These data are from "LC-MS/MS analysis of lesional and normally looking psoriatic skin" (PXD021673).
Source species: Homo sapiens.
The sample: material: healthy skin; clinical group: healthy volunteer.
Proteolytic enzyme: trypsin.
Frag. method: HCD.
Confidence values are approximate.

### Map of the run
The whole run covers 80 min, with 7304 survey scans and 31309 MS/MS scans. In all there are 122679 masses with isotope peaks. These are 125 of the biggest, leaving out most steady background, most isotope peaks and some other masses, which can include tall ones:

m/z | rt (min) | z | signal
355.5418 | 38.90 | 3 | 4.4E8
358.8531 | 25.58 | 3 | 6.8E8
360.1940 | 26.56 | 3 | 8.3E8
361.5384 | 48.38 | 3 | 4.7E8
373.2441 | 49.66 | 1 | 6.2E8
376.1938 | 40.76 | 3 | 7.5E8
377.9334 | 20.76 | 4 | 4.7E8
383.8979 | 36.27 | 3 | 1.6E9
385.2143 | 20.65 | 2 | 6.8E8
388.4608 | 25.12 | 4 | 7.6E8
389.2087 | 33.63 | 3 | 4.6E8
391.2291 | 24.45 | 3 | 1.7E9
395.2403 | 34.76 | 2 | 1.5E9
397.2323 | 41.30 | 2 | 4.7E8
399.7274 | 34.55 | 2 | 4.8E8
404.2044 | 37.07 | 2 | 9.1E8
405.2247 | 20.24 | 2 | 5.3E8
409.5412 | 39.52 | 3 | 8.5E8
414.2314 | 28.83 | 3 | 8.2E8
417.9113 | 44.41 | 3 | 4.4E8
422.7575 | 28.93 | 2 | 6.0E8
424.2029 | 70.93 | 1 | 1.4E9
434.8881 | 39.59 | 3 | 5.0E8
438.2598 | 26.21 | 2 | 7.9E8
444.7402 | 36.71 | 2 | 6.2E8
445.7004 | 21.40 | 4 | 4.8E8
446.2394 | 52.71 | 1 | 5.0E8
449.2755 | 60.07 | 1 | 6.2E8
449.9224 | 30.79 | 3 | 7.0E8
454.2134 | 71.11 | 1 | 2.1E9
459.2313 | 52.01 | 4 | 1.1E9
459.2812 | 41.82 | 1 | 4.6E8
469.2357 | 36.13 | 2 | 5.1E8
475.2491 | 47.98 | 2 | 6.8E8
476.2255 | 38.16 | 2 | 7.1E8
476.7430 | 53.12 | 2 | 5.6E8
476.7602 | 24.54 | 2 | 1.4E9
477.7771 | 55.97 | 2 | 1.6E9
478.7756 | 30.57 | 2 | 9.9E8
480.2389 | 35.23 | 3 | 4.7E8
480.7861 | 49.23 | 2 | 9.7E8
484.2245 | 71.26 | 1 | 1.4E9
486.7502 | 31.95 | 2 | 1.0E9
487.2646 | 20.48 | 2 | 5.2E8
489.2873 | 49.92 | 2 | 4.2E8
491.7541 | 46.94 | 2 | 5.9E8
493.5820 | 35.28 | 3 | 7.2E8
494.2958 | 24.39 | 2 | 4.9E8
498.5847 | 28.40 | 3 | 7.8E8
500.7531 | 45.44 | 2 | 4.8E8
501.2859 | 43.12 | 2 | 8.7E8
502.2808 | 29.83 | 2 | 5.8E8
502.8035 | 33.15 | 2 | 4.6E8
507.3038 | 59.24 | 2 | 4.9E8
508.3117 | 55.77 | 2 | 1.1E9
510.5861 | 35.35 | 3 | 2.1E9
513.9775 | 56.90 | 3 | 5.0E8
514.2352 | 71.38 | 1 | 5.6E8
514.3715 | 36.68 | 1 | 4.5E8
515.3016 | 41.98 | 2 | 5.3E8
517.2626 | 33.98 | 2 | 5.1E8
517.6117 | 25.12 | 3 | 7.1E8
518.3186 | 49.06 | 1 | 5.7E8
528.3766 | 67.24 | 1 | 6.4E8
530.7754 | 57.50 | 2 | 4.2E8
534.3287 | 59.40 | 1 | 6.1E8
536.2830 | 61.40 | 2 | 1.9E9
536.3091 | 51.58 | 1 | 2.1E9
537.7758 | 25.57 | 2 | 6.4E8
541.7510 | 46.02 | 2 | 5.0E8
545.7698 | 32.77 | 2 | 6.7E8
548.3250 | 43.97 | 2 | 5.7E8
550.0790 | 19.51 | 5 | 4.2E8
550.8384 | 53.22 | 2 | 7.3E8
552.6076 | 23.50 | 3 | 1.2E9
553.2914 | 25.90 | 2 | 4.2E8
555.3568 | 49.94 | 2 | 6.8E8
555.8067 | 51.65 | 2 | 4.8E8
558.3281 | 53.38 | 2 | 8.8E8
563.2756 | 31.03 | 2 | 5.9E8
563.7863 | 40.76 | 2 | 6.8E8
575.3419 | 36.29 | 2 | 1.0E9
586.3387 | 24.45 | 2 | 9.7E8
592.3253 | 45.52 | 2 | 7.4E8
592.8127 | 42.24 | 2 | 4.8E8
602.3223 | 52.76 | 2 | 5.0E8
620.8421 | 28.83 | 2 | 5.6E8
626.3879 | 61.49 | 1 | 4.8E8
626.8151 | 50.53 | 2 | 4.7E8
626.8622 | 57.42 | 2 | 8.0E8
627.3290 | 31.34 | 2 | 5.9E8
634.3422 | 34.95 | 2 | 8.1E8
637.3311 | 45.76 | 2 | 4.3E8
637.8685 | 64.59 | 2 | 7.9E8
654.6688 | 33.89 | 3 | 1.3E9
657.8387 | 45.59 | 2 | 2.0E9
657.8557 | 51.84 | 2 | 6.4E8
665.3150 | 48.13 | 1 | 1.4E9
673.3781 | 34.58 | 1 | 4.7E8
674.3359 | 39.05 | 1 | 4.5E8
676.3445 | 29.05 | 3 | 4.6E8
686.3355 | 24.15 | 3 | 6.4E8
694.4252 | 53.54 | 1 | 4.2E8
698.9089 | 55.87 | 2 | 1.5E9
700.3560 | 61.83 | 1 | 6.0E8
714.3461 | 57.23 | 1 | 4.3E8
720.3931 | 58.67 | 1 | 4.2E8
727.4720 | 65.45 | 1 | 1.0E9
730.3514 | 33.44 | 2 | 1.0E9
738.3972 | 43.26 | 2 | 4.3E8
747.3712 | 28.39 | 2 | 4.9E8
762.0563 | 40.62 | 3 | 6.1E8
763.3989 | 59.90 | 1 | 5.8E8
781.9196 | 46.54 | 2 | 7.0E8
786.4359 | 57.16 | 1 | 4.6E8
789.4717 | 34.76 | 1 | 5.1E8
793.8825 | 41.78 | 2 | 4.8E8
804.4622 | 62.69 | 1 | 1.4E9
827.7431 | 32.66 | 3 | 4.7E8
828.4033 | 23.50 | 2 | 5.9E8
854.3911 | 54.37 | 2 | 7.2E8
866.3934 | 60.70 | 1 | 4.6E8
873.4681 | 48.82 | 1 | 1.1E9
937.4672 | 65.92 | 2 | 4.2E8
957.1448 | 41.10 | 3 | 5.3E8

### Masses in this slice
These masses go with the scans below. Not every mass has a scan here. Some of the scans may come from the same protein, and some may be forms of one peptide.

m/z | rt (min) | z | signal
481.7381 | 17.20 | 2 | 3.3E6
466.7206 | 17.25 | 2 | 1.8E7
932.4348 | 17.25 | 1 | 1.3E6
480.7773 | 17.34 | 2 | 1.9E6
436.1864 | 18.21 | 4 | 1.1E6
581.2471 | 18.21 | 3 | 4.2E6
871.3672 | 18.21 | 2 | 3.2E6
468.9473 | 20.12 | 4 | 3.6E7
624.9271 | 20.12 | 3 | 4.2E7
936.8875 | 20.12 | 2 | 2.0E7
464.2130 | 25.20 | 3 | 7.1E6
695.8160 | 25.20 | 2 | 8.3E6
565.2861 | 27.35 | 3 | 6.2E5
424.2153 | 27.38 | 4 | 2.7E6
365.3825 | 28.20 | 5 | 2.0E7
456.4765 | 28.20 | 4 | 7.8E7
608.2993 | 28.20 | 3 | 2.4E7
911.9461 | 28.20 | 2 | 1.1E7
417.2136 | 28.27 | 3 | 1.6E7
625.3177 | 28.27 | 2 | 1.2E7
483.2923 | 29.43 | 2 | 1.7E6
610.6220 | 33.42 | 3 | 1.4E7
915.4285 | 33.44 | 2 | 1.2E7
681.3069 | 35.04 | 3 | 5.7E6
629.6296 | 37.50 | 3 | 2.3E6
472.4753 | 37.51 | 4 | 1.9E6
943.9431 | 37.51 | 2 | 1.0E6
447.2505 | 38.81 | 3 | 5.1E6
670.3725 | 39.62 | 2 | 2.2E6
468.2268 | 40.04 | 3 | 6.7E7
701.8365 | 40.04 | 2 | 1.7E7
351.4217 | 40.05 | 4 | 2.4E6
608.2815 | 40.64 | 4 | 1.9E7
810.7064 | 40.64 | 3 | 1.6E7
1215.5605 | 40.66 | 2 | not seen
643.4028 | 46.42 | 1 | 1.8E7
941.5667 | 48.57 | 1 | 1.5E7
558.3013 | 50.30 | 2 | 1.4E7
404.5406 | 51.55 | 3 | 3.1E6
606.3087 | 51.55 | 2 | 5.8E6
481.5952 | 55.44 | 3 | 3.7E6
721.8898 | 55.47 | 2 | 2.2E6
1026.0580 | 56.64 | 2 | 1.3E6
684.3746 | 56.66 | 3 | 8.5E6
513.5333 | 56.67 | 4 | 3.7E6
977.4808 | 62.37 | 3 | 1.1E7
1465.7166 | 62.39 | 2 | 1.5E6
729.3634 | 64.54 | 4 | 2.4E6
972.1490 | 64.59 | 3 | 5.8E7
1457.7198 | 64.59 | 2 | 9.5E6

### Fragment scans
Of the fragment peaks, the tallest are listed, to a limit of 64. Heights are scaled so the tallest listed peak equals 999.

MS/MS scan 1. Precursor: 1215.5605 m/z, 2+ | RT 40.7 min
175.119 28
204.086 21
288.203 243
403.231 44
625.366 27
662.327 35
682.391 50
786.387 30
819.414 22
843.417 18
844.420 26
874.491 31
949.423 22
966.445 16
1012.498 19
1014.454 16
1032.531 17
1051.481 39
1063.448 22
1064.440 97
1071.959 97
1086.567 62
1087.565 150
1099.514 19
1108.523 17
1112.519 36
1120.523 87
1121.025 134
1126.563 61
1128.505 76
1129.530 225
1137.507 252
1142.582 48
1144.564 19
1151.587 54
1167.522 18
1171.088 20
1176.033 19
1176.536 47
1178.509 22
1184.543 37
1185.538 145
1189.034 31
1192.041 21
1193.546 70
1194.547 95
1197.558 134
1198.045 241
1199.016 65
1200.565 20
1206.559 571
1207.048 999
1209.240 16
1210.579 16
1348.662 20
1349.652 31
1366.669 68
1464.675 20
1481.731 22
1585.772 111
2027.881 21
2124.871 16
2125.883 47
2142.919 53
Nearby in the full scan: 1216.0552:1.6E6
Ranking:
  GDFSSANNRDNTYNRVSEDLR [99%]
From: Fibrinogen alpha chain (FGA, P02671)
Peaks accounted for:
175.119 y1
288.203 y2
403.231 y3
874.491 y7
1151.587 y9
1366.669 y11
819.414 y13^2
1012.498 y17^2
1129.530 y19^2
949.423 b9
1064.440 b10
2027.881 b18
1014.454 b18^2
2142.919 b19
1071.959 b19^2
1128.505 b20^2
1348.662 y11-H2O
1349.652 y11-NH3
1464.675 y12-NH3
1120.523 y19-H2O^2
1121.025 y19-NH3^2
2124.871 b19-H2O
2125.883 b19-NH3
1063.448 b19-NH3^2
1206.559 parent-H2O^2
1207.048 parent-NH3^2

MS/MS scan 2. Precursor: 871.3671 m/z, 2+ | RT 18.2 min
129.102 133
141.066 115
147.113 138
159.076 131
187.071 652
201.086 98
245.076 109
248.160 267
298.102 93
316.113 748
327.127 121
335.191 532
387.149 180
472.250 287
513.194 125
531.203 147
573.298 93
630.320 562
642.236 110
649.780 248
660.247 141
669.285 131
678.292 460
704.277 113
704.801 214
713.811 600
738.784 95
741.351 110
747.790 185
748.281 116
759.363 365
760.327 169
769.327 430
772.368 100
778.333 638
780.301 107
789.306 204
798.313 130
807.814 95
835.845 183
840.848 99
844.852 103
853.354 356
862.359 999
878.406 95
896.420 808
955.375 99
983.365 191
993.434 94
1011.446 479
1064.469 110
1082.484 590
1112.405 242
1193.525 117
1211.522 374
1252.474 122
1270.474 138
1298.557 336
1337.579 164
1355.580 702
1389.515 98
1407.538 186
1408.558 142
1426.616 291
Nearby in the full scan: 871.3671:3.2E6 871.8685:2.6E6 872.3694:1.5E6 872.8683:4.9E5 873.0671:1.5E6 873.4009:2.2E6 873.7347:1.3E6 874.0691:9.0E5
Ranking:
  ADEAGSEADHEGTHSTK [99%]
From: Fibrinogen alpha chain (FGA, P02671)
Peaks accounted for:
147.113 y1
248.160 y2
335.191 y3
472.250 y4
573.298 y5
630.320 y6
759.363 y7
896.420 y8
1011.446 y9
1082.484 y10
1211.522 y11
1298.557 y12
649.780 y12^2
1355.580 y13
678.292 y13^2
1426.616 y14
713.811 y14^2
778.333 y15^2
835.845 y16^2
187.071 b2
316.113 b3
387.149 b4
531.203 b6
660.247 b7
983.365 b10
1112.405 b11
1270.474 b13
1407.538 b14
704.277 b14^2
747.790 b15^2
798.313 b16^2
129.102 y1-H2O
741.351 y7-H2O
878.406 y8-H2O
993.434 y9-H2O
1064.469 y10-H2O
1193.525 y11-H2O
1337.579 y13-H2O
669.285 y13-H2O^2
704.801 y14-H2O^2
769.327 y15-H2O^2
298.102 b3-H2O
513.194 b6-H2O
642.236 b7-H2O
1252.474 b13-H2O
1389.515 b14-H2O
738.784 b15-H2O^2
789.306 b16-H2O^2
159.076 a2
955.375 a10
862.359 parent-H2O^2
201.086 internal EA
245.076 internal DE

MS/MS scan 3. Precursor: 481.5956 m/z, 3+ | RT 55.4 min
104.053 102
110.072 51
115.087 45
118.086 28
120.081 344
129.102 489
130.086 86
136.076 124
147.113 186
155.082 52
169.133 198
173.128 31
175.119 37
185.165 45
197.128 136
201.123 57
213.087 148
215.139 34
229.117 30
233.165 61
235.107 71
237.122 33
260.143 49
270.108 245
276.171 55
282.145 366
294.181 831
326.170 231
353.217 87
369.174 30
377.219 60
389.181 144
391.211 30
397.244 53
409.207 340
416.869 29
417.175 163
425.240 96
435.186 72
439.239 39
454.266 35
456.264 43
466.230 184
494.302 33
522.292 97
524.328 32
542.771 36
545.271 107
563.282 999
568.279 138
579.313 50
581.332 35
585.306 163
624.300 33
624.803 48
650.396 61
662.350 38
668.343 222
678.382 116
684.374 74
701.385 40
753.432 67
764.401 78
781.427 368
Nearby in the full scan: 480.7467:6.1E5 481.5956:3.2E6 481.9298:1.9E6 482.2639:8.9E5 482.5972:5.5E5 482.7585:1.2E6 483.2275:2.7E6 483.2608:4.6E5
Ranking:
  MKPVPDLVPGN[+0.9840]FK [99%]
From: Fibrinogen alpha chain (FGA, P02671)
Peaks accounted for:
147.113 y1
294.181 y2
409.207 y3
466.230 y4
563.282 y5
282.145 y5^2
662.350 y6
260.143 b2
456.264 b4
668.343 b6
781.427 b7
129.102 y1-H2O
130.086 y1-NH3
276.171 y2-H2O
439.239 b4-NH3
764.401 b7-NH3
753.432 a7
155.082 internal PG
169.133 internal PV-CO
197.128 internal PV
201.123 internal DL-CO
213.087 internal PD
229.117 internal DL
270.108 internal PGN[+0.9840]
326.170 internal PDL
369.174 internal VPGN[+0.9840]
417.175 internal PGN[+0.9840]F
425.240 internal VPDL
522.292 internal PVPDL
579.313 internal PDLVPG
104.053 immonium M
120.081 immonium F

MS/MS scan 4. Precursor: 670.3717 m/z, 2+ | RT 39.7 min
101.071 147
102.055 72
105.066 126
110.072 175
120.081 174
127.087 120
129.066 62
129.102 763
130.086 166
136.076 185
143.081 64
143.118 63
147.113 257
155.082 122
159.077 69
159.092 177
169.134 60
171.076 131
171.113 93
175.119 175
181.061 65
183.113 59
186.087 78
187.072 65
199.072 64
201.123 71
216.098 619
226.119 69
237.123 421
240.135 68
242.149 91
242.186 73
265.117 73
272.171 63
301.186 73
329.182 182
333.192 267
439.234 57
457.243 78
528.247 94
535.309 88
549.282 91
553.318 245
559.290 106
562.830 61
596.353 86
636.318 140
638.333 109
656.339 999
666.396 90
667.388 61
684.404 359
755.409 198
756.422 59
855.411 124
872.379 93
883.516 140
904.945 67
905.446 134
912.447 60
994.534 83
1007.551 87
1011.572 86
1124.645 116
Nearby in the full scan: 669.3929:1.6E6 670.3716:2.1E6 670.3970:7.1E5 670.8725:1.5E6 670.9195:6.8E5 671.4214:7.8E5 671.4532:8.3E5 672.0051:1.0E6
Ranking:
  SQLQKVPPEWK [99%]
From: Fibrinogen alpha chain (FGA, P02671)
Peaks accounted for:
147.113 y1
333.192 y2
559.290 y4
656.339 y5
755.409 y6
1011.572 y8
1124.645 y9
562.830 y9^2
216.098 b2
329.182 b3
457.243 b4
684.404 b6
1007.551 b9
129.102 y1-H2O
130.086 y1-NH3
638.333 y5-H2O
994.534 y8-NH3
199.072 b2-NH3
439.234 b4-H2O
666.396 b6-H2O
301.186 a3
242.149 internal QL
101.071 immonium Q
102.055 immonium E
159.092 immonium W

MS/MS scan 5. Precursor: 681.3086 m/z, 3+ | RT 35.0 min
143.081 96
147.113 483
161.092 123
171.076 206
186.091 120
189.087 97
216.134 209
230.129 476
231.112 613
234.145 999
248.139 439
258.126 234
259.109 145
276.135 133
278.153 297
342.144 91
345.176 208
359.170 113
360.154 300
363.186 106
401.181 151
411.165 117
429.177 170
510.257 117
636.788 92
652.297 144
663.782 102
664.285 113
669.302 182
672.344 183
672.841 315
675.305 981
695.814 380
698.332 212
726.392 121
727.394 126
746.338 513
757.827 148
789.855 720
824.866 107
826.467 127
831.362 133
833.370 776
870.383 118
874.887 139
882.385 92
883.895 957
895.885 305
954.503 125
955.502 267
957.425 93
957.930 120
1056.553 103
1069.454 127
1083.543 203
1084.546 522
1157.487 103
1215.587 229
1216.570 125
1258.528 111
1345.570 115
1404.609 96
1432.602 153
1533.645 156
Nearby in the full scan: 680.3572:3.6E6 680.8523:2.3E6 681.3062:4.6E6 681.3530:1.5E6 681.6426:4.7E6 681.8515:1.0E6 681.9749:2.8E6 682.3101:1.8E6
Ranking:
  QFTSSTSYNRGDSTFESK [99%]
From: Fibrinogen alpha chain (FGA, P02671)
Peaks accounted for:
147.113 y1
234.145 y2
363.186 y3
510.257 y4
698.332 y6
870.383 y8
695.814 y12^2
746.338 y13^2
789.855 y14^2
833.370 y15^2
883.895 y16^2
957.425 y17^2
276.135 b2
652.297 b6
216.134 y2-H2O
345.176 y3-H2O
874.887 y16-H2O^2
258.126 b2-H2O
259.109 b2-NH3
359.170 b3-H2O
360.154 b3-NH3
663.782 b12-H2O^2
664.285 b12-NH3^2
757.827 b14-H2O^2
831.362 b15-H2O^2
895.885 b16-H2O^2
248.139 a2
675.305 parent-H2O^3
161.092 internal TS-CO
171.076 internal TS-H2O
189.087 internal TS
957.930 y17^2+i

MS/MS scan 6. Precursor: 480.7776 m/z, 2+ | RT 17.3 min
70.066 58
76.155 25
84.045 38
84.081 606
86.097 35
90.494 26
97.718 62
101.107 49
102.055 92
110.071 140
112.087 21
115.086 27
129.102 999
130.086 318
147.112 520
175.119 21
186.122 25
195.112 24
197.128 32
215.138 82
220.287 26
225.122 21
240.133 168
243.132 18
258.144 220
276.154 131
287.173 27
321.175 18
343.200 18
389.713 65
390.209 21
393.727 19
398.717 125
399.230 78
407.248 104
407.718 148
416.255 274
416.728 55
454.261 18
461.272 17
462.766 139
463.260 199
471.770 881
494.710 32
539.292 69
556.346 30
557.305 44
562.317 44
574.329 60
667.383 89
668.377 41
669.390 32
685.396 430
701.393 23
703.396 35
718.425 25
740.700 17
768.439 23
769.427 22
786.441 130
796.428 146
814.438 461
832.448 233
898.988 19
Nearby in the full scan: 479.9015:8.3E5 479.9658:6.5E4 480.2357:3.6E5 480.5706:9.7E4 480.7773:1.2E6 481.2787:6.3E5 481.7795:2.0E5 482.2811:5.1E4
Ranking:
  ELRTGKEK [99%]
From: Fibrinogen alpha chain (FGA, P02671)
Peaks accounted for:
147.112 y1
276.154 y2
461.272 y4
562.317 y5
718.425 y6
416.255 y7^2
243.132 b2
399.230 b3
557.305 b5
685.396 b6
343.200 b6^2
814.438 b7
407.718 b7^2
129.102 y1-H2O
130.086 y1-NH3
258.144 y2-H2O
701.393 y6-NH3
407.248 y7-H2O^2
225.122 b2-H2O
539.292 b5-H2O
667.383 b6-H2O
668.377 b6-NH3
796.428 b7-H2O
398.717 b7-H2O^2
102.055 a1
215.138 a2
786.441 a7
471.770 parent-H2O^2
186.122 internal GK
287.173 internal TGK
84.045 immonium E-H2O
84.081 immonium K-NH3
86.097 immonium L/I
101.107 immonium K
112.087 immonium R-NH3

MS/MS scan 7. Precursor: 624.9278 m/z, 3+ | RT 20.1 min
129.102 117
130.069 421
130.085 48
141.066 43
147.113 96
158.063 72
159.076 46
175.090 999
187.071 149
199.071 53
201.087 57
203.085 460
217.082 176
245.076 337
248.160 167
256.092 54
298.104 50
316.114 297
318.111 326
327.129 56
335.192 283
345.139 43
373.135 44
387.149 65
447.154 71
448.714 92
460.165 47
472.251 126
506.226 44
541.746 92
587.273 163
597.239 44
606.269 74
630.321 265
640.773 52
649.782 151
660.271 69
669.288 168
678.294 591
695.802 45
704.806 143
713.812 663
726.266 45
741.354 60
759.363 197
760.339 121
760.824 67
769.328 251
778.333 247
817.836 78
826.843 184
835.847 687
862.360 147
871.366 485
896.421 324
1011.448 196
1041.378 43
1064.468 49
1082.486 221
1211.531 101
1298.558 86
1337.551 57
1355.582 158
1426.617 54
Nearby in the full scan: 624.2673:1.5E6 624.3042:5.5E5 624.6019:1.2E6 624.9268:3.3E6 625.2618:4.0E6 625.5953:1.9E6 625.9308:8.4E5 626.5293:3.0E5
Compared with scan 2, the neutral mass is about 131.04 Da heavier. Shared peaks include that scan's y12, y12^2, y13, y13^2, y14, y14^2, y15^2 and y16^2. Moved by the same mass: scan 2's b2 to 318.111 (b3 here), b3 to 447.154 (b4 here).
Ranking:
  MADEAGSEADHEGTHSTK [99%]
From: Fibrinogen alpha chain (FGA, P02671)
Peaks accounted for:
147.113 y1
248.160 y2
335.192 y3
472.251 y4
630.321 y6
759.363 y7
896.421 y8
448.714 y8^2
1011.448 y9
506.226 y9^2
1082.486 y10
541.746 y10^2
1211.531 y11
606.269 y11^2
1298.558 y12
649.782 y12^2
1355.582 y13
678.294 y13^2
1426.617 y14
713.812 y14^2
778.333 y15^2
835.847 y16^2
871.366 y17^2
203.085 b2
318.111 b3
447.154 b4
129.102 y1-H2O
130.085 y1-NH3
741.354 y7-H2O
1064.468 y10-H2O
640.773 y12-H2O^2
669.288 y13-H2O^2
704.806 y14-H2O^2
769.328 y15-H2O^2
826.843 y16-H2O^2
862.360 y17-H2O^2
175.090 a2
141.066 internal GT-H2O
159.076 internal GT
187.071 internal AD
199.071 internal SE-H2O
201.087 internal EA
217.082 internal SE
245.076 internal DE
298.104 internal ADE-H2O
316.114 internal ADE
345.139 internal EAGS
373.135 internal DEAG
387.149 internal ADEA

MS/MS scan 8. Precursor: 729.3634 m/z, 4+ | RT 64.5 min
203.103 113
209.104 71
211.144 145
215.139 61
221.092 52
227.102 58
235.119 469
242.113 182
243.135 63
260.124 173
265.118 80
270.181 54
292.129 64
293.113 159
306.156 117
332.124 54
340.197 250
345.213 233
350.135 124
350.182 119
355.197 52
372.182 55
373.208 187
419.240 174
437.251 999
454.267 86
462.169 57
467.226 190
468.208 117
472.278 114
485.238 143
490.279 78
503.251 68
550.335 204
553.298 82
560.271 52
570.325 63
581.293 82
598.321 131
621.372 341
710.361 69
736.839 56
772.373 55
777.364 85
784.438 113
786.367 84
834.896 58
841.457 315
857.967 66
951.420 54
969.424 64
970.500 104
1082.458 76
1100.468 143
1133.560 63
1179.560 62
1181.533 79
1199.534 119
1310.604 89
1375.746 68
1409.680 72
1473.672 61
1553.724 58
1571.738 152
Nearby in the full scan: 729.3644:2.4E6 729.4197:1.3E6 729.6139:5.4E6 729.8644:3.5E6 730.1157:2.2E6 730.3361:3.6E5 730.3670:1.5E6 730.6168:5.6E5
Ranking:
  TTGIVMDSGDGVTHTVPIYEGYALPHAI [99%]
From: Actin, cytoplasmic 1 (ACTB, P60709) (or a close relative)
Peaks accounted for:
340.197 y3
437.251 y4
550.335 y5
621.372 y6
784.438 y7
841.457 y8
970.500 y9
1133.560 y10
203.103 b2
260.124 b3
373.208 b4
472.278 b5
736.839 b15^2
1571.738 b16
786.367 b16^2
834.896 b17^2
419.240 y4-H2O
242.113 b3-H2O
355.197 b4-H2O
454.267 b5-H2O
1553.724 b16-H2O
777.364 b16-H2O^2
345.213 a4
209.104 internal HA
211.144 internal PI
221.092 internal GY
235.119 internal PH
265.118 internal YE-CO
270.181 internal GIV
292.129 internal GYA
293.113 internal YE
306.156 internal PHA
332.124 internal YEG-H2O
350.135 internal YEG
503.251 internal PIYE
560.271 internal PIYEG

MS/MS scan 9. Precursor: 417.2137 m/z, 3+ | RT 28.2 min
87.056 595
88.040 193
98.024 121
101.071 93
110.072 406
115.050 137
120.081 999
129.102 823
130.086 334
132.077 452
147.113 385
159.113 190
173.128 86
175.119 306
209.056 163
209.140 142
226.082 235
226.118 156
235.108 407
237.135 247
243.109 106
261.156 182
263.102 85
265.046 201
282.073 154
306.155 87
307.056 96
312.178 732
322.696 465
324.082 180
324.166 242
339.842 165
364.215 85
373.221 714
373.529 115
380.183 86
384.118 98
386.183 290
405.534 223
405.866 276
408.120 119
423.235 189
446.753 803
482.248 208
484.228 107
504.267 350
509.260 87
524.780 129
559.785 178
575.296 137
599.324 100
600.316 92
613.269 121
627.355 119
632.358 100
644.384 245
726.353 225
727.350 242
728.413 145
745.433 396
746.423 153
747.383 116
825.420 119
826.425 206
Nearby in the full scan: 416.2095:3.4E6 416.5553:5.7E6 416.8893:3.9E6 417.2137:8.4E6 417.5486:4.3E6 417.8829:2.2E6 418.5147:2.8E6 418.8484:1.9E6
Ranking:
  NQDFTNRINK [99%]
From: Fibrinogen alpha chain (FGA, P02671)
Peaks accounted for:
147.113 y1
261.156 y2
644.384 y5
322.696 y5^2
745.433 y6
373.221 y6^2
446.753 y7^2
504.267 y8^2
243.109 b2
129.102 y1-H2O
130.086 y1-NH3
627.355 y5-NH3
364.215 y6-H2O^2
559.785 y9-NH3^2
226.082 b2-NH3
87.056 a1
235.108 internal DF-CO
263.102 internal DF
88.040 immonium D
101.071 immonium Q
120.081 immonium F

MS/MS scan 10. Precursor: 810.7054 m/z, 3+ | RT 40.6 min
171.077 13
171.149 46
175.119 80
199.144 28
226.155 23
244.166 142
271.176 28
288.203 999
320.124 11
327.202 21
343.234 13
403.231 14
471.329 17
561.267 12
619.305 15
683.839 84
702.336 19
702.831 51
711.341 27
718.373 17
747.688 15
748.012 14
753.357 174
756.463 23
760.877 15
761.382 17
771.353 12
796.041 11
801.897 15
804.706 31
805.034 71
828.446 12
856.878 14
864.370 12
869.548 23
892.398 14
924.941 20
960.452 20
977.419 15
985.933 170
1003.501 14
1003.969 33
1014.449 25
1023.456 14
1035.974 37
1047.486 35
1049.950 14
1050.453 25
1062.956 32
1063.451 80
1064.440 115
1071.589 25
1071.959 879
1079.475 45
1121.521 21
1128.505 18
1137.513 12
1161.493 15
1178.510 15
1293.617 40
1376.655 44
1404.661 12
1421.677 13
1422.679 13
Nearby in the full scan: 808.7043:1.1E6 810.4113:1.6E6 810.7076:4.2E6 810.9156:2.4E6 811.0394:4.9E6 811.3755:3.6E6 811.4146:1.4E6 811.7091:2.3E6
The same neutral mass as scan 1, in a different charge state and at about the same time. Shared peaks include that scan's b10, b18^2, b19^2, b20^2, y1, y2 and y3.
Ranking:
  GDFSSANNRDNTYNRVSEDLR [90%]
From: Fibrinogen alpha chain (FGA, P02671)
Peaks accounted for:
175.119 y1
288.203 y2
403.231 y3
619.305 y5
718.373 y6
683.839 y11^2
753.357 y19^3
320.124 b3
1064.440 b10
856.878 b15^2
1014.449 b18^2
1071.959 b19^2
1128.505 b20^2
271.176 y2-NH3
924.941 y15-NH3^2
960.452 y16-NH3^2
1003.969 y17-NH3^2
1047.486 y18-NH3^2
1062.956 b19-H2O^2
1063.451 b19-NH3^2
804.706 parent-H2O^3
805.034 parent-NH3^3

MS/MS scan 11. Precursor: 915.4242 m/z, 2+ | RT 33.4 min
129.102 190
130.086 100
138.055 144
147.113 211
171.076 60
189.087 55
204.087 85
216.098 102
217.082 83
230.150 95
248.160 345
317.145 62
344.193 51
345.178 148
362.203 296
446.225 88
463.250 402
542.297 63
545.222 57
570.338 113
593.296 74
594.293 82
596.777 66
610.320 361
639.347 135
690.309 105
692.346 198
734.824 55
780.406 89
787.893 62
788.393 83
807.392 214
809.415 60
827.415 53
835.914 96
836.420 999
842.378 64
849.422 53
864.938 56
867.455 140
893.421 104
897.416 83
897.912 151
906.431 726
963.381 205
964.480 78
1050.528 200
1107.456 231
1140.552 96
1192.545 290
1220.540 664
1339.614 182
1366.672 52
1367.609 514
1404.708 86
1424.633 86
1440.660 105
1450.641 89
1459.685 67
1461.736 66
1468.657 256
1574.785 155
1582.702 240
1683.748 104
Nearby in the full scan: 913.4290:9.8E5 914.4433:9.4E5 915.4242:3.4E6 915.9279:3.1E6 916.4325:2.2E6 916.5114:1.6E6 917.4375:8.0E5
Ranking:
  SETESRGSESGIFTNTK [90%]
From: Fibrinogen alpha chain (FGA, P02671)
Peaks accounted for:
147.113 y1
248.160 y2
362.203 y3
463.250 y4
610.320 y5
867.455 y8
1140.552 y11
692.346 y13^2
807.392 y15^2
217.082 b2
690.309 b6
1107.456 b11
1220.540 b12
1367.609 b13
1468.657 b14
734.824 b14^2
1582.702 b15
1683.748 b16
842.378 b16^2
129.102 y1-H2O
130.086 y1-NH3
230.150 y2-H2O
344.193 y3-H2O
345.178 y3-NH3
446.225 y4-NH3
593.296 y5-NH3
1366.672 y13-NH3
545.222 b11-H2O^2
1450.641 b14-H2O
189.087 a2
1192.545 a12
1339.614 a13
1440.660 a14
906.431 parent-H2O^2
216.098 internal TN
317.145 internal TNT

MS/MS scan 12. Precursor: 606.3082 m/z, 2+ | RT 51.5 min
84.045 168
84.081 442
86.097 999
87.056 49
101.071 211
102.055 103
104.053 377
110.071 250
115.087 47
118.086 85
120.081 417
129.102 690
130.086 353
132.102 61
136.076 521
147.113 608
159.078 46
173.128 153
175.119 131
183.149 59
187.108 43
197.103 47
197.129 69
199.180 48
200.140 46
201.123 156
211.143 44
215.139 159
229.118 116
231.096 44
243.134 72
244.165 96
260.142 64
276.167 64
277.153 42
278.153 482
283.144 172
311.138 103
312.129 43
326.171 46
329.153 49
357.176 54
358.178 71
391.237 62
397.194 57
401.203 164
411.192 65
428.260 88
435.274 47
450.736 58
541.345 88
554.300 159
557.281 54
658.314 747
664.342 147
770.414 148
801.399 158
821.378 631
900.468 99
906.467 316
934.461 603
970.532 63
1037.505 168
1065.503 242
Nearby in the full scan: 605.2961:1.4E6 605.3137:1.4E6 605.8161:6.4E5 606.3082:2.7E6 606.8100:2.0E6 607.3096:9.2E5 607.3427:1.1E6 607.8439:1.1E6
Ranking:
  GRDLTDYLMK [99%]
From: Actin, cytoplasmic 1 (ACTB, P60709) (or a close relative)
Peaks accounted for:
147.113 y1
278.153 y2
391.237 y3
554.300 y4
329.153 b3
658.314 b6
821.378 b7
411.192 b7^2
934.461 b8
1065.503 b9
129.102 y1-H2O
130.086 y1-NH3
260.142 y2-H2O
197.103 b2-NH3
312.129 b3-NH3
906.467 a8
1037.505 a9
197.129 internal LT-H2O
201.123 internal DL-CO
215.139 internal LT
229.118 internal DL
277.153 internal YL
84.081 immonium K-NH3
86.097 immonium L/I
104.053 immonium M
136.076 immonium Y

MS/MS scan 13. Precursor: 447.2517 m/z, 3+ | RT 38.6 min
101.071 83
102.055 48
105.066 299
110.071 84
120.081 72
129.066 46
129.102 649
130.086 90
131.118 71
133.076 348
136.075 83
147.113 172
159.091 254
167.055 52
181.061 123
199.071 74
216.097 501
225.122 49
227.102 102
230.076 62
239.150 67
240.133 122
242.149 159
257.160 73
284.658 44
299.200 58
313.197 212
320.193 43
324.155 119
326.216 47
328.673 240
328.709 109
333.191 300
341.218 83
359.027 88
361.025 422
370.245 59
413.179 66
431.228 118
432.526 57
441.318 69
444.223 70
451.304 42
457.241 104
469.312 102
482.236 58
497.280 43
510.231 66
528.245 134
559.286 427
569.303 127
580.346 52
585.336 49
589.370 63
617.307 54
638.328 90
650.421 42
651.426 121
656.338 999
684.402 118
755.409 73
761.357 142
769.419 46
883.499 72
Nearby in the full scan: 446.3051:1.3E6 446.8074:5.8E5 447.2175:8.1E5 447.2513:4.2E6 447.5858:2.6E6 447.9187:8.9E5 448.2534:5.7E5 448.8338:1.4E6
The same neutral mass as scan 4, at another charge. The peaks in common include that scan's b2, b4, b6, y1, y2, y4, y5 and y6.
Ranking:
  SQLQKVPPEWK [99%]
From: Fibrinogen alpha chain (FGA, P02671)
Peaks accounted for:
147.113 y1
333.191 y2
559.286 y4
656.338 y5
328.673 y5^2
755.409 y6
883.499 y7
216.097 b2
457.241 b4
585.336 b5
684.402 b6
129.102 y1-H2O
130.086 y1-NH3
444.223 y3-H2O
638.328 y5-H2O
497.280 y8-H2O^2
199.071 b2-NH3
284.658 b5-NH3^2
227.102 internal PE
242.149 internal QL
257.160 internal QK
324.155 internal PPE
370.245 internal LQK
413.179 internal PEW
469.312 internal LQKV
510.231 internal PPEW
101.071 immonium Q
102.055 immonium E
159.091 immonium W

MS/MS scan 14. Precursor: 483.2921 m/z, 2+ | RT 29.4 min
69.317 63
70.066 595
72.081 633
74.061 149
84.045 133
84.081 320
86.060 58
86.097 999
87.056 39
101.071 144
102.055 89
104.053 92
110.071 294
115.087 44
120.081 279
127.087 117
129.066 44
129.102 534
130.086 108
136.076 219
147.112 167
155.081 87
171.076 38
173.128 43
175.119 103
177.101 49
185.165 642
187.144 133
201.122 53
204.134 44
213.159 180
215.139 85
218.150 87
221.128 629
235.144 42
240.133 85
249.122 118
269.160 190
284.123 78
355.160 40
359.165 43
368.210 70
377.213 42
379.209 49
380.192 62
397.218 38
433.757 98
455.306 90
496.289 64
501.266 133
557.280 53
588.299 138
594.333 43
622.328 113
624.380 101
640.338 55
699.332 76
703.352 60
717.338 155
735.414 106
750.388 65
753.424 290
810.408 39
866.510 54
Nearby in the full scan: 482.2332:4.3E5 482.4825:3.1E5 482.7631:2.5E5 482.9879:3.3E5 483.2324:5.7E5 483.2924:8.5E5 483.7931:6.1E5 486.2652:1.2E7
Ranking:
  VIEKVQHI [99%]
From: Fibrinogen alpha chain (FGA, P02671)
Peaks accounted for:
269.160 y2
397.218 y3
496.289 y4
624.380 y5
753.424 y6
377.213 y6^2
866.510 y7
433.757 y7^2
213.159 b2
379.209 y3-H2O
380.192 y3-NH3
240.133 y4-NH3^2
735.414 y6-H2O
368.210 y6-H2O^2
185.165 a2
72.081 immonium V
84.045 immonium E-H2O
84.081 immonium K-NH3
86.097 immonium L/I
101.071 immonium Q
102.055 immonium E
110.071 immonium H

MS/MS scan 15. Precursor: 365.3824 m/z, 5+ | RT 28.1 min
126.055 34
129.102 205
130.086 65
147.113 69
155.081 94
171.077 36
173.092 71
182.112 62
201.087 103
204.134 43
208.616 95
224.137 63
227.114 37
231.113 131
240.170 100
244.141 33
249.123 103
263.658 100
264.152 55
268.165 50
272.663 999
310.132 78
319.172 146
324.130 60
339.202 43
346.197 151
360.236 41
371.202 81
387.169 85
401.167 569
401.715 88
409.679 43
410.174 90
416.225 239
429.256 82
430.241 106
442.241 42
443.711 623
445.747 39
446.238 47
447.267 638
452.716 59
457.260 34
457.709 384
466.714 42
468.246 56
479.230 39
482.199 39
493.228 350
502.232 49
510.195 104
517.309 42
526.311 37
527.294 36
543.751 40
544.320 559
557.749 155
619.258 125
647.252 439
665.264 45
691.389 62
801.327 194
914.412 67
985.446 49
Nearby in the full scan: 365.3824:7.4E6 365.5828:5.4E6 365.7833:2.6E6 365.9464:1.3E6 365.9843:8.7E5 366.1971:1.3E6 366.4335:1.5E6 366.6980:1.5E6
Ranking:
  ESSSHHPGIAEFPSRGK [99%]
From: Fibrinogen alpha chain (FGA, P02671)
Peaks accounted for:
147.113 y1
204.134 y2
360.236 y3
447.267 y4
224.137 y4^2
544.320 y5
272.663 y5^2
182.112 y5^3
691.389 y6
346.197 y6^2
446.238 y8^2
665.264 b6
410.174 b8^2
466.714 b9^2
502.232 b10^2
129.102 y1-H2O
130.086 y1-NH3
429.256 y4-H2O
430.241 y4-NH3
526.311 y5-H2O
527.294 y5-NH3
263.658 y5-H2O^2
264.152 y5-NH3^2
401.715 y7-H2O^2
510.195 b5-H2O
647.252 b6-H2O
324.130 b6-H2O^2
801.327 b8-H2O
401.167 b8-H2O^2
914.412 b9-H2O
457.709 b9-H2O^2
985.446 b10-H2O
493.228 b10-H2O^2
557.749 b11-H2O^2
155.081 internal PG
173.092 internal AE-CO
201.087 internal AE
244.141 internal SR
268.165 internal PGI
339.202 internal PGIA
468.246 internal PGIAE

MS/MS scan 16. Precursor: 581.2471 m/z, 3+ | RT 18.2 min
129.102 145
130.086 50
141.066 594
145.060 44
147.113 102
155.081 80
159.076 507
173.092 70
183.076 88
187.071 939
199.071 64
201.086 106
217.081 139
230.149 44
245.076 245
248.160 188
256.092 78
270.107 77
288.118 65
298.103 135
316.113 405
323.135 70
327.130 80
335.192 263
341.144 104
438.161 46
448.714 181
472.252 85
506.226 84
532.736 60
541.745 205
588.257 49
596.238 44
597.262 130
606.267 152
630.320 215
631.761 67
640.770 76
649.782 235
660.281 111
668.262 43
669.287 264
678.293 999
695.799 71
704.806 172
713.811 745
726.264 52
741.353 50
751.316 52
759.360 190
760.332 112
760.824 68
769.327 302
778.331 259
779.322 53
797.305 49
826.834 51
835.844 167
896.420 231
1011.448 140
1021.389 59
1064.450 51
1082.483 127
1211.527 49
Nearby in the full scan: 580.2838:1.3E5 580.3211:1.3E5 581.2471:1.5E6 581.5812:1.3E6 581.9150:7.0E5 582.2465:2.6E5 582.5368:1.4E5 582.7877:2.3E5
The same neutral mass as scan 2, at another charge and at about the same time. Shared peaks include scan 2's y9, y10, y11, y12^2, y13^2, y14^2, y15^2 and y16^2.
Ranking:
  ADEAGSEADHEGTHSTK [99%]
From: Fibrinogen alpha chain (FGA, P02671)
Peaks accounted for:
147.113 y1
248.160 y2
335.192 y3
472.252 y4
630.320 y6
759.360 y7
896.420 y8
448.714 y8^2
1011.448 y9
506.226 y9^2
1082.483 y10
541.745 y10^2
1211.527 y11
606.267 y11^2
649.782 y12^2
678.293 y13^2
713.811 y14^2
778.331 y15^2
835.844 y16^2
187.071 b2
316.113 b3
129.102 y1-H2O
130.086 y1-NH3
230.149 y2-H2O
741.353 y7-H2O
532.736 y10-H2O^2
597.262 y11-H2O^2
669.287 y13-H2O^2
704.806 y14-H2O^2
769.327 y15-H2O^2
826.834 y16-H2O^2
298.103 b3-H2O
159.076 a2
288.118 a3
145.060 internal GS
173.092 internal EA-CO
183.076 internal EA-H2O
199.071 internal SE-H2O
201.086 internal EA
217.081 internal SE
245.076 internal DE

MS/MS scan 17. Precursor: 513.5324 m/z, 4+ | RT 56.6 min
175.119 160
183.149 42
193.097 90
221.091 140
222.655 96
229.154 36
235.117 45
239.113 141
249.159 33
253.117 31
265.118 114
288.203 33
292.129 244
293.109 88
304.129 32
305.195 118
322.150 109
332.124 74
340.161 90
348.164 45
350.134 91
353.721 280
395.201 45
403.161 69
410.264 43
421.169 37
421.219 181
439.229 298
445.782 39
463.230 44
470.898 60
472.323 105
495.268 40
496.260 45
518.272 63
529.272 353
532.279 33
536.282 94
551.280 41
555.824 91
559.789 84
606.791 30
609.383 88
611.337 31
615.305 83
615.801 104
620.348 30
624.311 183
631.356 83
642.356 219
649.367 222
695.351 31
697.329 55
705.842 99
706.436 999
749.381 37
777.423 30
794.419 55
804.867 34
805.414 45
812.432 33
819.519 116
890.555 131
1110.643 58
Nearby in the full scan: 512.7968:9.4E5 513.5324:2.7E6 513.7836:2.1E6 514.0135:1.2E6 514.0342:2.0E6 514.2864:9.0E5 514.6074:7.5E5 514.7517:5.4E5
Ranking:
  THTVPIYEGYALPHAILR [99%]
From: Actin, cytoplasmic 1 (ACTB, P60709) (or a close relative)
Peaks accounted for:
175.119 y1
288.203 y2
472.323 y4
609.383 y5
305.195 y5^2
706.436 y6
353.721 y6^2
819.519 y7
410.264 y7^2
890.555 y8
445.782 y8^2
1110.643 y10
555.824 y10^2
620.348 y11^2
239.113 b2
340.161 b3
439.229 b4
536.282 b5
649.367 b6
812.432 b7
611.337 y11-H2O^2
322.150 b3-H2O
421.219 b4-H2O
518.272 b5-H2O
631.356 b6-H2O
794.419 b7-H2O
193.097 internal GY-CO
221.091 internal GY
235.117 internal PH
292.129 internal GYA
332.124 internal YEG-H2O
350.134 internal YEG
421.169 internal EGYA

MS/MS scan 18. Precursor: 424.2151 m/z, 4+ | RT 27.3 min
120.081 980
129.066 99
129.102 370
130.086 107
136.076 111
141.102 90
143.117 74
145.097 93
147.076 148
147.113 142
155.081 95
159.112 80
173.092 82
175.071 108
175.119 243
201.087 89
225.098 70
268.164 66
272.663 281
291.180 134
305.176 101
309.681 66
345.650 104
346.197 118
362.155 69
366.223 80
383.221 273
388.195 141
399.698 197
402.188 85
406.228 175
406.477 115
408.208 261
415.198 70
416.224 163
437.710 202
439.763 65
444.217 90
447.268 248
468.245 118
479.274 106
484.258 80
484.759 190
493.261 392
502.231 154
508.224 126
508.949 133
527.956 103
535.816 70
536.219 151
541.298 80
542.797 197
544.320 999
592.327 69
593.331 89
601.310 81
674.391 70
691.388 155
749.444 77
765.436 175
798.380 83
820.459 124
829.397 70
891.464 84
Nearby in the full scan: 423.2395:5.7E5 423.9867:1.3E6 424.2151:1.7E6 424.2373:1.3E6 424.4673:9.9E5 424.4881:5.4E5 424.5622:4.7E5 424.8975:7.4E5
Against scan 15, the neutral mass is about 129.04 Da lighter. The peaks in common include that scan's y1, y4, y5, y5^2, y6 and y6^2. Moved by the same mass, divided by the ion's charge: that scan's b6 to 536.219 (b5 here), b8^2 to 345.650 (b7^2 here), b9^2 to 402.188 (b8^2 here), b10^2 to 437.710 (b9^2 here).
Ranking:
  SSSHHPGIAEFPSRGK [99%]
From: Fibrinogen alpha chain (FGA, P02671)
Peaks accounted for:
147.113 y1
447.268 y4
544.320 y5
272.663 y5^2
691.388 y6
346.197 y6^2
891.464 y8
175.071 b2
536.219 b5
345.650 b7^2
402.188 b8^2
437.710 b9^2
502.231 b10^2
129.102 y1-H2O
130.086 y1-NH3
147.076 a2
508.224 a5
155.081 internal PG
173.092 internal AE-CO
201.087 internal AE
225.098 internal SH
268.164 internal PGI
362.155 internal SHH
468.245 internal PGIAE
120.081 immonium F

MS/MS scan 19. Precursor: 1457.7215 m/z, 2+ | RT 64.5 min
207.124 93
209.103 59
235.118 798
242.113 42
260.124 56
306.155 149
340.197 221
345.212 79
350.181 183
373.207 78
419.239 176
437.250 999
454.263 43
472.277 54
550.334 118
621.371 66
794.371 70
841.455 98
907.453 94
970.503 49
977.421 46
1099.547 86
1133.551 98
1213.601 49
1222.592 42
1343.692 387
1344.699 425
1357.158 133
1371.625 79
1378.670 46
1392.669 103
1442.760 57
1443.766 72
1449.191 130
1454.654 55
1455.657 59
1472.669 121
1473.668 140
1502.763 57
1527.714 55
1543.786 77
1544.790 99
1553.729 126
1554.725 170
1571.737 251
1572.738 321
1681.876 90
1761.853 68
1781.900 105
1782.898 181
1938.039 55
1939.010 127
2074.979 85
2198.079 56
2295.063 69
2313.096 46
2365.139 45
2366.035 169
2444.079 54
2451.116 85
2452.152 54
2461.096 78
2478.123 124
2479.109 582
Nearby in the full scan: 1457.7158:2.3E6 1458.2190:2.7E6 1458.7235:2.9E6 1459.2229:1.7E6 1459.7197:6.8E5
Same neutral mass as scan 8, in a different charge state and at about the same time. Recurring here: that scan's b16, y3, y4, y5, y6, y8, y9 and y10.
Ranking:
  TTGIVMDSGDGVTHTVPIYEGYALPHAI [99%]
From: Actin, cytoplasmic 1 (ACTB, P60709) (or a close relative)
Peaks accounted for:
340.197 y3
437.250 y4
550.334 y5
621.371 y6
841.455 y8
970.503 y9
1133.551 y10
1343.692 y12
1442.760 y13
1938.039 y18
260.124 b3
373.207 b4
472.277 b5
977.421 b10
1371.625 b14
1472.669 b15
1571.737 b16
419.239 y4-H2O
242.113 b3-H2O
454.263 b5-H2O
1454.654 b15-H2O
1553.729 b16-H2O
345.212 a4
1449.191 parent-NH3^2
306.155 internal PHA
1344.699 y12+i
1443.766 y13+i
1455.657 b15-H2O+i
1473.668 b15+i
1554.725 b16-H2O+i
1572.738 b16+i

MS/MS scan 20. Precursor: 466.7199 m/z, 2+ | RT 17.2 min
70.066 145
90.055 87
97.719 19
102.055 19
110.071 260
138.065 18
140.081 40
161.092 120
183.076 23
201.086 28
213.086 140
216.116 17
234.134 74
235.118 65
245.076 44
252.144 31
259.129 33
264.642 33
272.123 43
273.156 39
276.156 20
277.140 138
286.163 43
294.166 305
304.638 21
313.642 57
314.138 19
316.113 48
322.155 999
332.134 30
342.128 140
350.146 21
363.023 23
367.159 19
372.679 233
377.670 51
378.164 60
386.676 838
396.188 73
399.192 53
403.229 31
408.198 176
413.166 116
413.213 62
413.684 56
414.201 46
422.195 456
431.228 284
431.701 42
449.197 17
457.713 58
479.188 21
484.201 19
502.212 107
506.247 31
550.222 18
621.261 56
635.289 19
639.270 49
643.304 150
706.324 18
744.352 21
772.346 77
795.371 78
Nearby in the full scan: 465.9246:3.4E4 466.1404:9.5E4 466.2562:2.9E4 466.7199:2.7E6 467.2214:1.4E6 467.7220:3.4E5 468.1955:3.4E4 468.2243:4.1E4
Ranking:
  HRHPDEAA [99%]
From: Fibrinogen alpha chain (FGA, P02671)
Peaks accounted for:
90.055 y1
161.092 y2
502.212 y5
639.270 y6
795.371 y7
294.166 b2
431.228 b3
264.642 b4^2
643.304 b5
322.155 b5^2
772.346 b6
386.676 b6^2
422.195 b7^2
272.123 y3-H2O
484.201 y5-H2O
621.261 y6-H2O
276.156 b2-H2O
277.140 b2-NH3
413.213 b3-H2O
414.201 b3-NH3
313.642 b5-NH3^2
377.670 b6-H2O^2
378.164 b6-NH3^2
413.684 b7-NH3^2
403.229 a3
744.352 a6
457.713 parent-H2O^2
183.076 internal EA-H2O
201.086 internal EA
213.086 internal PD
235.118 internal HP
245.076 internal DE
316.113 internal DEA
342.128 internal PDE
350.146 internal HPD
413.166 internal PDEA
479.188 internal HPDE
506.247 internal RHPD
70.066 immonium P
102.055 immonium E
110.071 immonium H

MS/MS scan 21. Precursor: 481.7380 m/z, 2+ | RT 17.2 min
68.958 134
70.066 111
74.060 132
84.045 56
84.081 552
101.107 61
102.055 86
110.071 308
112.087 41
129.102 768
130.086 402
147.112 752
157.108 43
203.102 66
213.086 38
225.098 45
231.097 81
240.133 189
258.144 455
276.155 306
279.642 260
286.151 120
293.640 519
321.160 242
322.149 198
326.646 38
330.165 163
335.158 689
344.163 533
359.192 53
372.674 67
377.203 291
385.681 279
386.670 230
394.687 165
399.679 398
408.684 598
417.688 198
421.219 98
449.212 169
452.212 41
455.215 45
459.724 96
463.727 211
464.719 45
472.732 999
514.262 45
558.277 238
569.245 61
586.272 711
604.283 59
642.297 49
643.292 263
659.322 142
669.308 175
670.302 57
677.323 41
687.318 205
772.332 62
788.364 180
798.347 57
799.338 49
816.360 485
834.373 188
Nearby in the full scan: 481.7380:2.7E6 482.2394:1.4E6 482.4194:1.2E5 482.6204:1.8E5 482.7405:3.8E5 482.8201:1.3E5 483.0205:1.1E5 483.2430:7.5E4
Ranking:
  REYHTEK [99%]
From: Fibrinogen alpha chain (FGA, P02671)
Peaks accounted for:
147.112 y1
276.155 y2
377.203 y3
514.262 y4
677.323 y5
286.151 b2
449.212 b3
586.272 b4
293.640 b4^2
687.318 b5
344.163 b5^2
816.360 b6
408.684 b6^2
129.102 y1-H2O
130.086 y1-NH3
258.144 y2-H2O
359.192 y3-H2O
569.245 b4-NH3
669.308 b5-H2O
335.158 b5-H2O^2
798.347 b6-H2O
799.338 b6-NH3
399.679 b6-H2O^2
421.219 a3
558.277 a4
659.322 a5
788.364 a6
472.732 parent-H2O^2
203.102 internal TE-CO
213.086 internal TE-H2O
231.097 internal TE
74.060 immonium T
84.045 immonium E-H2O
84.081 immonium K-NH3
101.107 immonium K
102.055 immonium E
110.071 immonium H
112.087 immonium R-NH3

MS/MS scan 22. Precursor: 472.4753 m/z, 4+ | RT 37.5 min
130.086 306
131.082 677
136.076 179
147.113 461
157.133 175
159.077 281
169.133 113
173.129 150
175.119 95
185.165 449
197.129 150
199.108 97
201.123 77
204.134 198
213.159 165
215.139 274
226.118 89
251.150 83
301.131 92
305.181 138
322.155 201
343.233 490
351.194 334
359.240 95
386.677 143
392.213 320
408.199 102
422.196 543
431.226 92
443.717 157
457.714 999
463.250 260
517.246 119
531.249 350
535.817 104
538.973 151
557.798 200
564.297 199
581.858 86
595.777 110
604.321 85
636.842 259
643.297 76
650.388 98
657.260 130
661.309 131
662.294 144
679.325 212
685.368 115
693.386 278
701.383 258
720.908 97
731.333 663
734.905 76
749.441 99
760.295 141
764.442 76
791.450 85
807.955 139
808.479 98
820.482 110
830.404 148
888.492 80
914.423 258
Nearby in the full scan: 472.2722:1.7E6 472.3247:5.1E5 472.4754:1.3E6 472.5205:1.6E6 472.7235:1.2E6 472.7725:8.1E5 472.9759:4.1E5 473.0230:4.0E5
Relative to scan 20, the neutral mass is about 954.45 Da heavier. Recurring here: that scan's b3, b5^2, b6^2 and b7^2.
Ranking:
  HRHPDEAAFFDTASTGK [99%]
From: Fibrinogen alpha chain (FGA, P02671)
Peaks accounted for:
147.113 y1
204.134 y2
305.181 y3
392.213 y4
463.250 y5
564.297 y6
679.325 y7
431.226 b3
322.155 b5^2
386.677 b6^2
422.196 b7^2
914.423 b8
457.714 b8^2
531.249 b9^2
662.294 b11^2
130.086 y1-NH3
661.309 y7-H2O
595.777 b10-H2O^2

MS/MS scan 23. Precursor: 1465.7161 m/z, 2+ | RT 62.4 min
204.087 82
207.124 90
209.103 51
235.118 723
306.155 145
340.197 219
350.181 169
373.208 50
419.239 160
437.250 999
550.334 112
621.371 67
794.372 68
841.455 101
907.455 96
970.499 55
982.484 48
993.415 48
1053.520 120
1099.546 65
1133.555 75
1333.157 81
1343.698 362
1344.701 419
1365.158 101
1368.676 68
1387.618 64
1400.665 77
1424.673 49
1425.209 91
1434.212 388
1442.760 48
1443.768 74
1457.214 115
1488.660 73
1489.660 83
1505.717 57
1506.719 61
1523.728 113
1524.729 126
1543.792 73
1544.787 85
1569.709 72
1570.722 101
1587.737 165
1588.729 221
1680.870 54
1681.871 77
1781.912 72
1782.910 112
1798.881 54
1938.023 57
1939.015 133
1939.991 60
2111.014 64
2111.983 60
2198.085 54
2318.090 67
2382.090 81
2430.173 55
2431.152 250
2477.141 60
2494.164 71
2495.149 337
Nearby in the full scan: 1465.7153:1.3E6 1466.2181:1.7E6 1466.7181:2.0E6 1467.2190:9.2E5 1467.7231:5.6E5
Compared with scan 19, the neutral mass is about 15.99 Da heavier. Shared peaks include that scan's y5, y6, y8, y9, y10, y12, y13 and y18. Shifted by that mass: that scan's b10 to 993.415, b14 to 1387.618, b15 to 1488.660, b16 to 1587.737.
Ranking:
  TTGIVM[+15.9949]DSGDGVTHTVPIYEGYALPHAI [99%]
From: Actin, cytoplasmic 1 (ACTB, P60709) (or a close relative)
Peaks accounted for:
340.197 y3
437.250 y4
550.334 y5
621.371 y6
841.455 y8
970.499 y9
1133.555 y10
1343.698 y12
1442.760 y13
1680.870 y15
1781.912 y16
1938.023 y18
373.208 b4
993.415 b10
1387.618 b14
1488.660 b15
1587.737 b16
794.372 b16^2
2494.164 b24
419.239 y4-H2O
1523.728 b16-CH4SO
1569.709 b16-H2O
2430.173 b24-CH4SO
1457.214 parent-NH3^2
306.155 internal PHA
1344.701 y12+i
1443.768 y13+i
1489.660 b15+i
1524.729 b16-CH4SO+i
1570.722 b16-H2O+i
1588.729 b16+i
1681.871 y15+i
1782.910 y16+i

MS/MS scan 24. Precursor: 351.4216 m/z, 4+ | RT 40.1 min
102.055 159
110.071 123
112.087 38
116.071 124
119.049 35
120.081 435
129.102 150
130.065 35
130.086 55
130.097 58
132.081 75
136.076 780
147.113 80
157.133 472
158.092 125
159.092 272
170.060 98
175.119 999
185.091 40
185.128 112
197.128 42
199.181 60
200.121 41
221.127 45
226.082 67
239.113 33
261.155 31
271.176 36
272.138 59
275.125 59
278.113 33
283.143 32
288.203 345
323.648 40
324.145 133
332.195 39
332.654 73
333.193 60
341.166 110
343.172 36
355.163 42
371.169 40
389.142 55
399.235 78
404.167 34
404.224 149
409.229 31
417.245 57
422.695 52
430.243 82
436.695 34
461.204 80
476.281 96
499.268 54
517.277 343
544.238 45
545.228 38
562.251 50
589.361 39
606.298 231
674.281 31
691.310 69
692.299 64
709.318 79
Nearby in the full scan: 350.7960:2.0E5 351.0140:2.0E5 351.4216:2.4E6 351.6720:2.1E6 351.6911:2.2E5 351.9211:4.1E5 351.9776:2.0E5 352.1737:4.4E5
Ranking:
  WHHTFYNELR [99%]
From: Actin, cytoplasmic 1 (ACTB, P60709) (or a close relative)
Peaks accounted for:
175.119 y1
288.203 y2
417.245 y3
324.145 b2
461.204 b3
562.251 b4
709.318 b5
355.163 b5^2
436.695 b6^2
158.092 y1-NH3
271.176 y2-NH3
399.235 y3-H2O
200.121 y3-H2O^2
544.238 b4-H2O
691.310 b5-H2O
239.113 internal HT
275.125 internal HH
278.113 internal YN
102.055 immonium E
110.071 immonium H
112.087 immonium R-NH3
120.081 immonium F
136.076 immonium Y
159.092 immonium W

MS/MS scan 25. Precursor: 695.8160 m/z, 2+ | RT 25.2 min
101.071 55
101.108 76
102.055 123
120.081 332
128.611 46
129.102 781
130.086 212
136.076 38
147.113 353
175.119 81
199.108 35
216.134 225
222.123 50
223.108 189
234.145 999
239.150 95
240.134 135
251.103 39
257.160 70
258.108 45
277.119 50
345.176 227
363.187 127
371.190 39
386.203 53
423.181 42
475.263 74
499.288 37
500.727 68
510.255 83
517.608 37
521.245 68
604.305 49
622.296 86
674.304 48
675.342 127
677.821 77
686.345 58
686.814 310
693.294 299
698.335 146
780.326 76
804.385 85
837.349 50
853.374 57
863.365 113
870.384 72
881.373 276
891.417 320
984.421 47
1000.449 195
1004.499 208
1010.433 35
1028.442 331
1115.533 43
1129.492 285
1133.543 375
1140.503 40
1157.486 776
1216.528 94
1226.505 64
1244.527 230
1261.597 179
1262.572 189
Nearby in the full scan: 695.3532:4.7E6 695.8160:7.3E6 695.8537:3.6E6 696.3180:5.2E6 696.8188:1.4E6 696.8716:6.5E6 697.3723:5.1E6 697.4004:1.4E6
Relative to scan 5, this peptide measures about 651.29 Da lighter. The peaks in common include that scan's y1, y2, y3, y4, y6 and y8.
Ranking:
  SYNRGDSTFESK [99%]
From: Fibrinogen alpha chain (FGA, P02671)
Peaks accounted for:
147.113 y1
234.145 y2
363.187 y3
510.255 y4
698.335 y6
870.384 y8
251.103 b2
521.245 b4
693.294 b6
780.326 b7
881.373 b8
1028.442 b9
1157.486 b10
1244.527 b11
129.102 y1-H2O
130.086 y1-NH3
216.134 y2-H2O
345.176 y3-H2O
863.365 b8-H2O
1010.433 b9-H2O
1226.505 b11-H2O
223.108 a2
853.374 a8
1000.449 a9
1129.492 a10
1216.528 a11
686.814 parent-H2O^2
277.119 internal FE
101.108 immonium K
102.055 immonium E
120.081 immonium F
136.076 immonium Y

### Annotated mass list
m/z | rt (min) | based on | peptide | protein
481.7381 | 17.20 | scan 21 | REYHTEK | FGA
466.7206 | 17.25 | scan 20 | HRHPDEAA | FGA
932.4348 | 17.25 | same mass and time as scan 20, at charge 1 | HRHPDEAA | FGA
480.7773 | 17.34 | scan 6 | ELRTGKEK | FGA
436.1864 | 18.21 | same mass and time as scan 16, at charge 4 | ADEAGSEADHEGTHSTK | FGA
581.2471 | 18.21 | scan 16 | ADEAGSEADHEGTHSTK | FGA
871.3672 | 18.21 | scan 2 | ADEAGSEADHEGTHSTK | FGA
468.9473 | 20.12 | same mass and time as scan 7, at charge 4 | MADEAGSEADHEGTHSTK | FGA
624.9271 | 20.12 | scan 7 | MADEAGSEADHEGTHSTK | FGA
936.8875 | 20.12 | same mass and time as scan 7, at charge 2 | MADEAGSEADHEGTHSTK | FGA
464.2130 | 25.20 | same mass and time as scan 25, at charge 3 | SYNRGDSTFESK | FGA
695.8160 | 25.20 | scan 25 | SYNRGDSTFESK | FGA
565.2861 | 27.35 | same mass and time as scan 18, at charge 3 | SSSHHPGIAEFPSRGK | FGA
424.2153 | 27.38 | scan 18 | SSSHHPGIAEFPSRGK | FGA
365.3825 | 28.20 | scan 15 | ESSSHHPGIAEFPSRGK | FGA
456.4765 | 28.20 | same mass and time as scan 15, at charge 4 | ESSSHHPGIAEFPSRGK | FGA
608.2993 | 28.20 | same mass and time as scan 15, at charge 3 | ESSSHHPGIAEFPSRGK | FGA
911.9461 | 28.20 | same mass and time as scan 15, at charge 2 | ESSSHHPGIAEFPSRGK | FGA
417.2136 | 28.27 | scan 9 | NQDFTNRINK | FGA
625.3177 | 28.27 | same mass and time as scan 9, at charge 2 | NQDFTNRINK | FGA
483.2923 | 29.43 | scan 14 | VIEKVQHI | FGA
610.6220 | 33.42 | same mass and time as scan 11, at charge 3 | SETESRGSESGIFTNTK | FGA
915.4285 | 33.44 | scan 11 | SETESRGSESGIFTNTK | FGA
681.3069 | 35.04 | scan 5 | QFTSSTSYNRGDSTFESK | FGA
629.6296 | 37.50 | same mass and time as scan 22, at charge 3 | HRHPDEAAFFDTASTGK | FGA
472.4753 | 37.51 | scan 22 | HRHPDEAAFFDTASTGK | FGA
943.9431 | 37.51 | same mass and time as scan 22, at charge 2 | HRHPDEAAFFDTASTGK | FGA
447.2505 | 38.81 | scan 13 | SQLQKVPPEWK | FGA
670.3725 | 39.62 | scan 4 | SQLQKVPPEWK | FGA
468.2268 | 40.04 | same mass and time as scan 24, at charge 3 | WHHTFYNELR | ACTB (or a close relative)
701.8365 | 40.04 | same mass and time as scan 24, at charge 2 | WHHTFYNELR | ACTB (or a close relative)
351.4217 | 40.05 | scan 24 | WHHTFYNELR | ACTB (or a close relative)
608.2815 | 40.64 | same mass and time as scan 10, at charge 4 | GDFSSANNRDNTYNRVSEDLR | FGA
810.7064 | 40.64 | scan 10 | GDFSSANNRDNTYNRVSEDLR | FGA
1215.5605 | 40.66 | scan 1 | GDFSSANNRDNTYNRVSEDLR | FGA
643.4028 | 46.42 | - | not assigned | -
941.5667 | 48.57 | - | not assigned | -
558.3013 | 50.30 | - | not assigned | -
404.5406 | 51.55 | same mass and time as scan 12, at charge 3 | GRDLTDYLMK | ACTB (or a close relative)
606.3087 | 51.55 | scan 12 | GRDLTDYLMK | ACTB (or a close relative)
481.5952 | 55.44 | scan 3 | MKPVPDLVPGN[+0.9840]FK | FGA
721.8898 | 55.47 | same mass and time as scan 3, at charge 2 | MKPVPDLVPGN[+0.9840]FK | FGA
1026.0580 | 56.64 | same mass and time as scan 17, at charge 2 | THTVPIYEGYALPHAILR | ACTB (or a close relative)
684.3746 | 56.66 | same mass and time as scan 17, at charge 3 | THTVPIYEGYALPHAILR | ACTB (or a close relative)
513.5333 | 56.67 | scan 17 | THTVPIYEGYALPHAILR | ACTB (or a close relative)
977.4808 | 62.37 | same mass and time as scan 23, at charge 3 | TTGIVM[+15.9949]DSGDGVTHTVPIYEGYALPHAI | ACTB (or a close relative)
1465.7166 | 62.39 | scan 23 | TTGIVM[+15.9949]DSGDGVTHTVPIYEGYALPHAI | ACTB (or a close relative)
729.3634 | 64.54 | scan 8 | TTGIVMDSGDGVTHTVPIYEGYALPHAI | ACTB (or a close relative)
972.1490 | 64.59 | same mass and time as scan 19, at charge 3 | TTGIVMDSGDGVTHTVPIYEGYALPHAI | ACTB (or a close relative)
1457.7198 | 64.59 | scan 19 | TTGIVMDSGDGVTHTVPIYEGYALPHAI | ACTB (or a close relative)

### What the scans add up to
- Scans 1, 2, 3, 4, 5, 6, 7, 9, 10, 11, 13, 14, 15, 16, 18, 20, 21, 22 and 25: 16 peptides of Fibrinogen alpha chain (FGA, P02671). These scans cover residues 78-87, 115-135, 145-152, 226-249, 426-432, 441-448, 511-527, 542-575, 582-599 and 603-620 of its 866 residues.
- Scans 8, 12, 17, 19, 23 and 24: 4 peptides of Actin, cytoplasmic 1 (ACTB, P60709). These scans cover residues 86-95, 148-177 and 182-191 of its 375 residues. Each could also come from a close relative.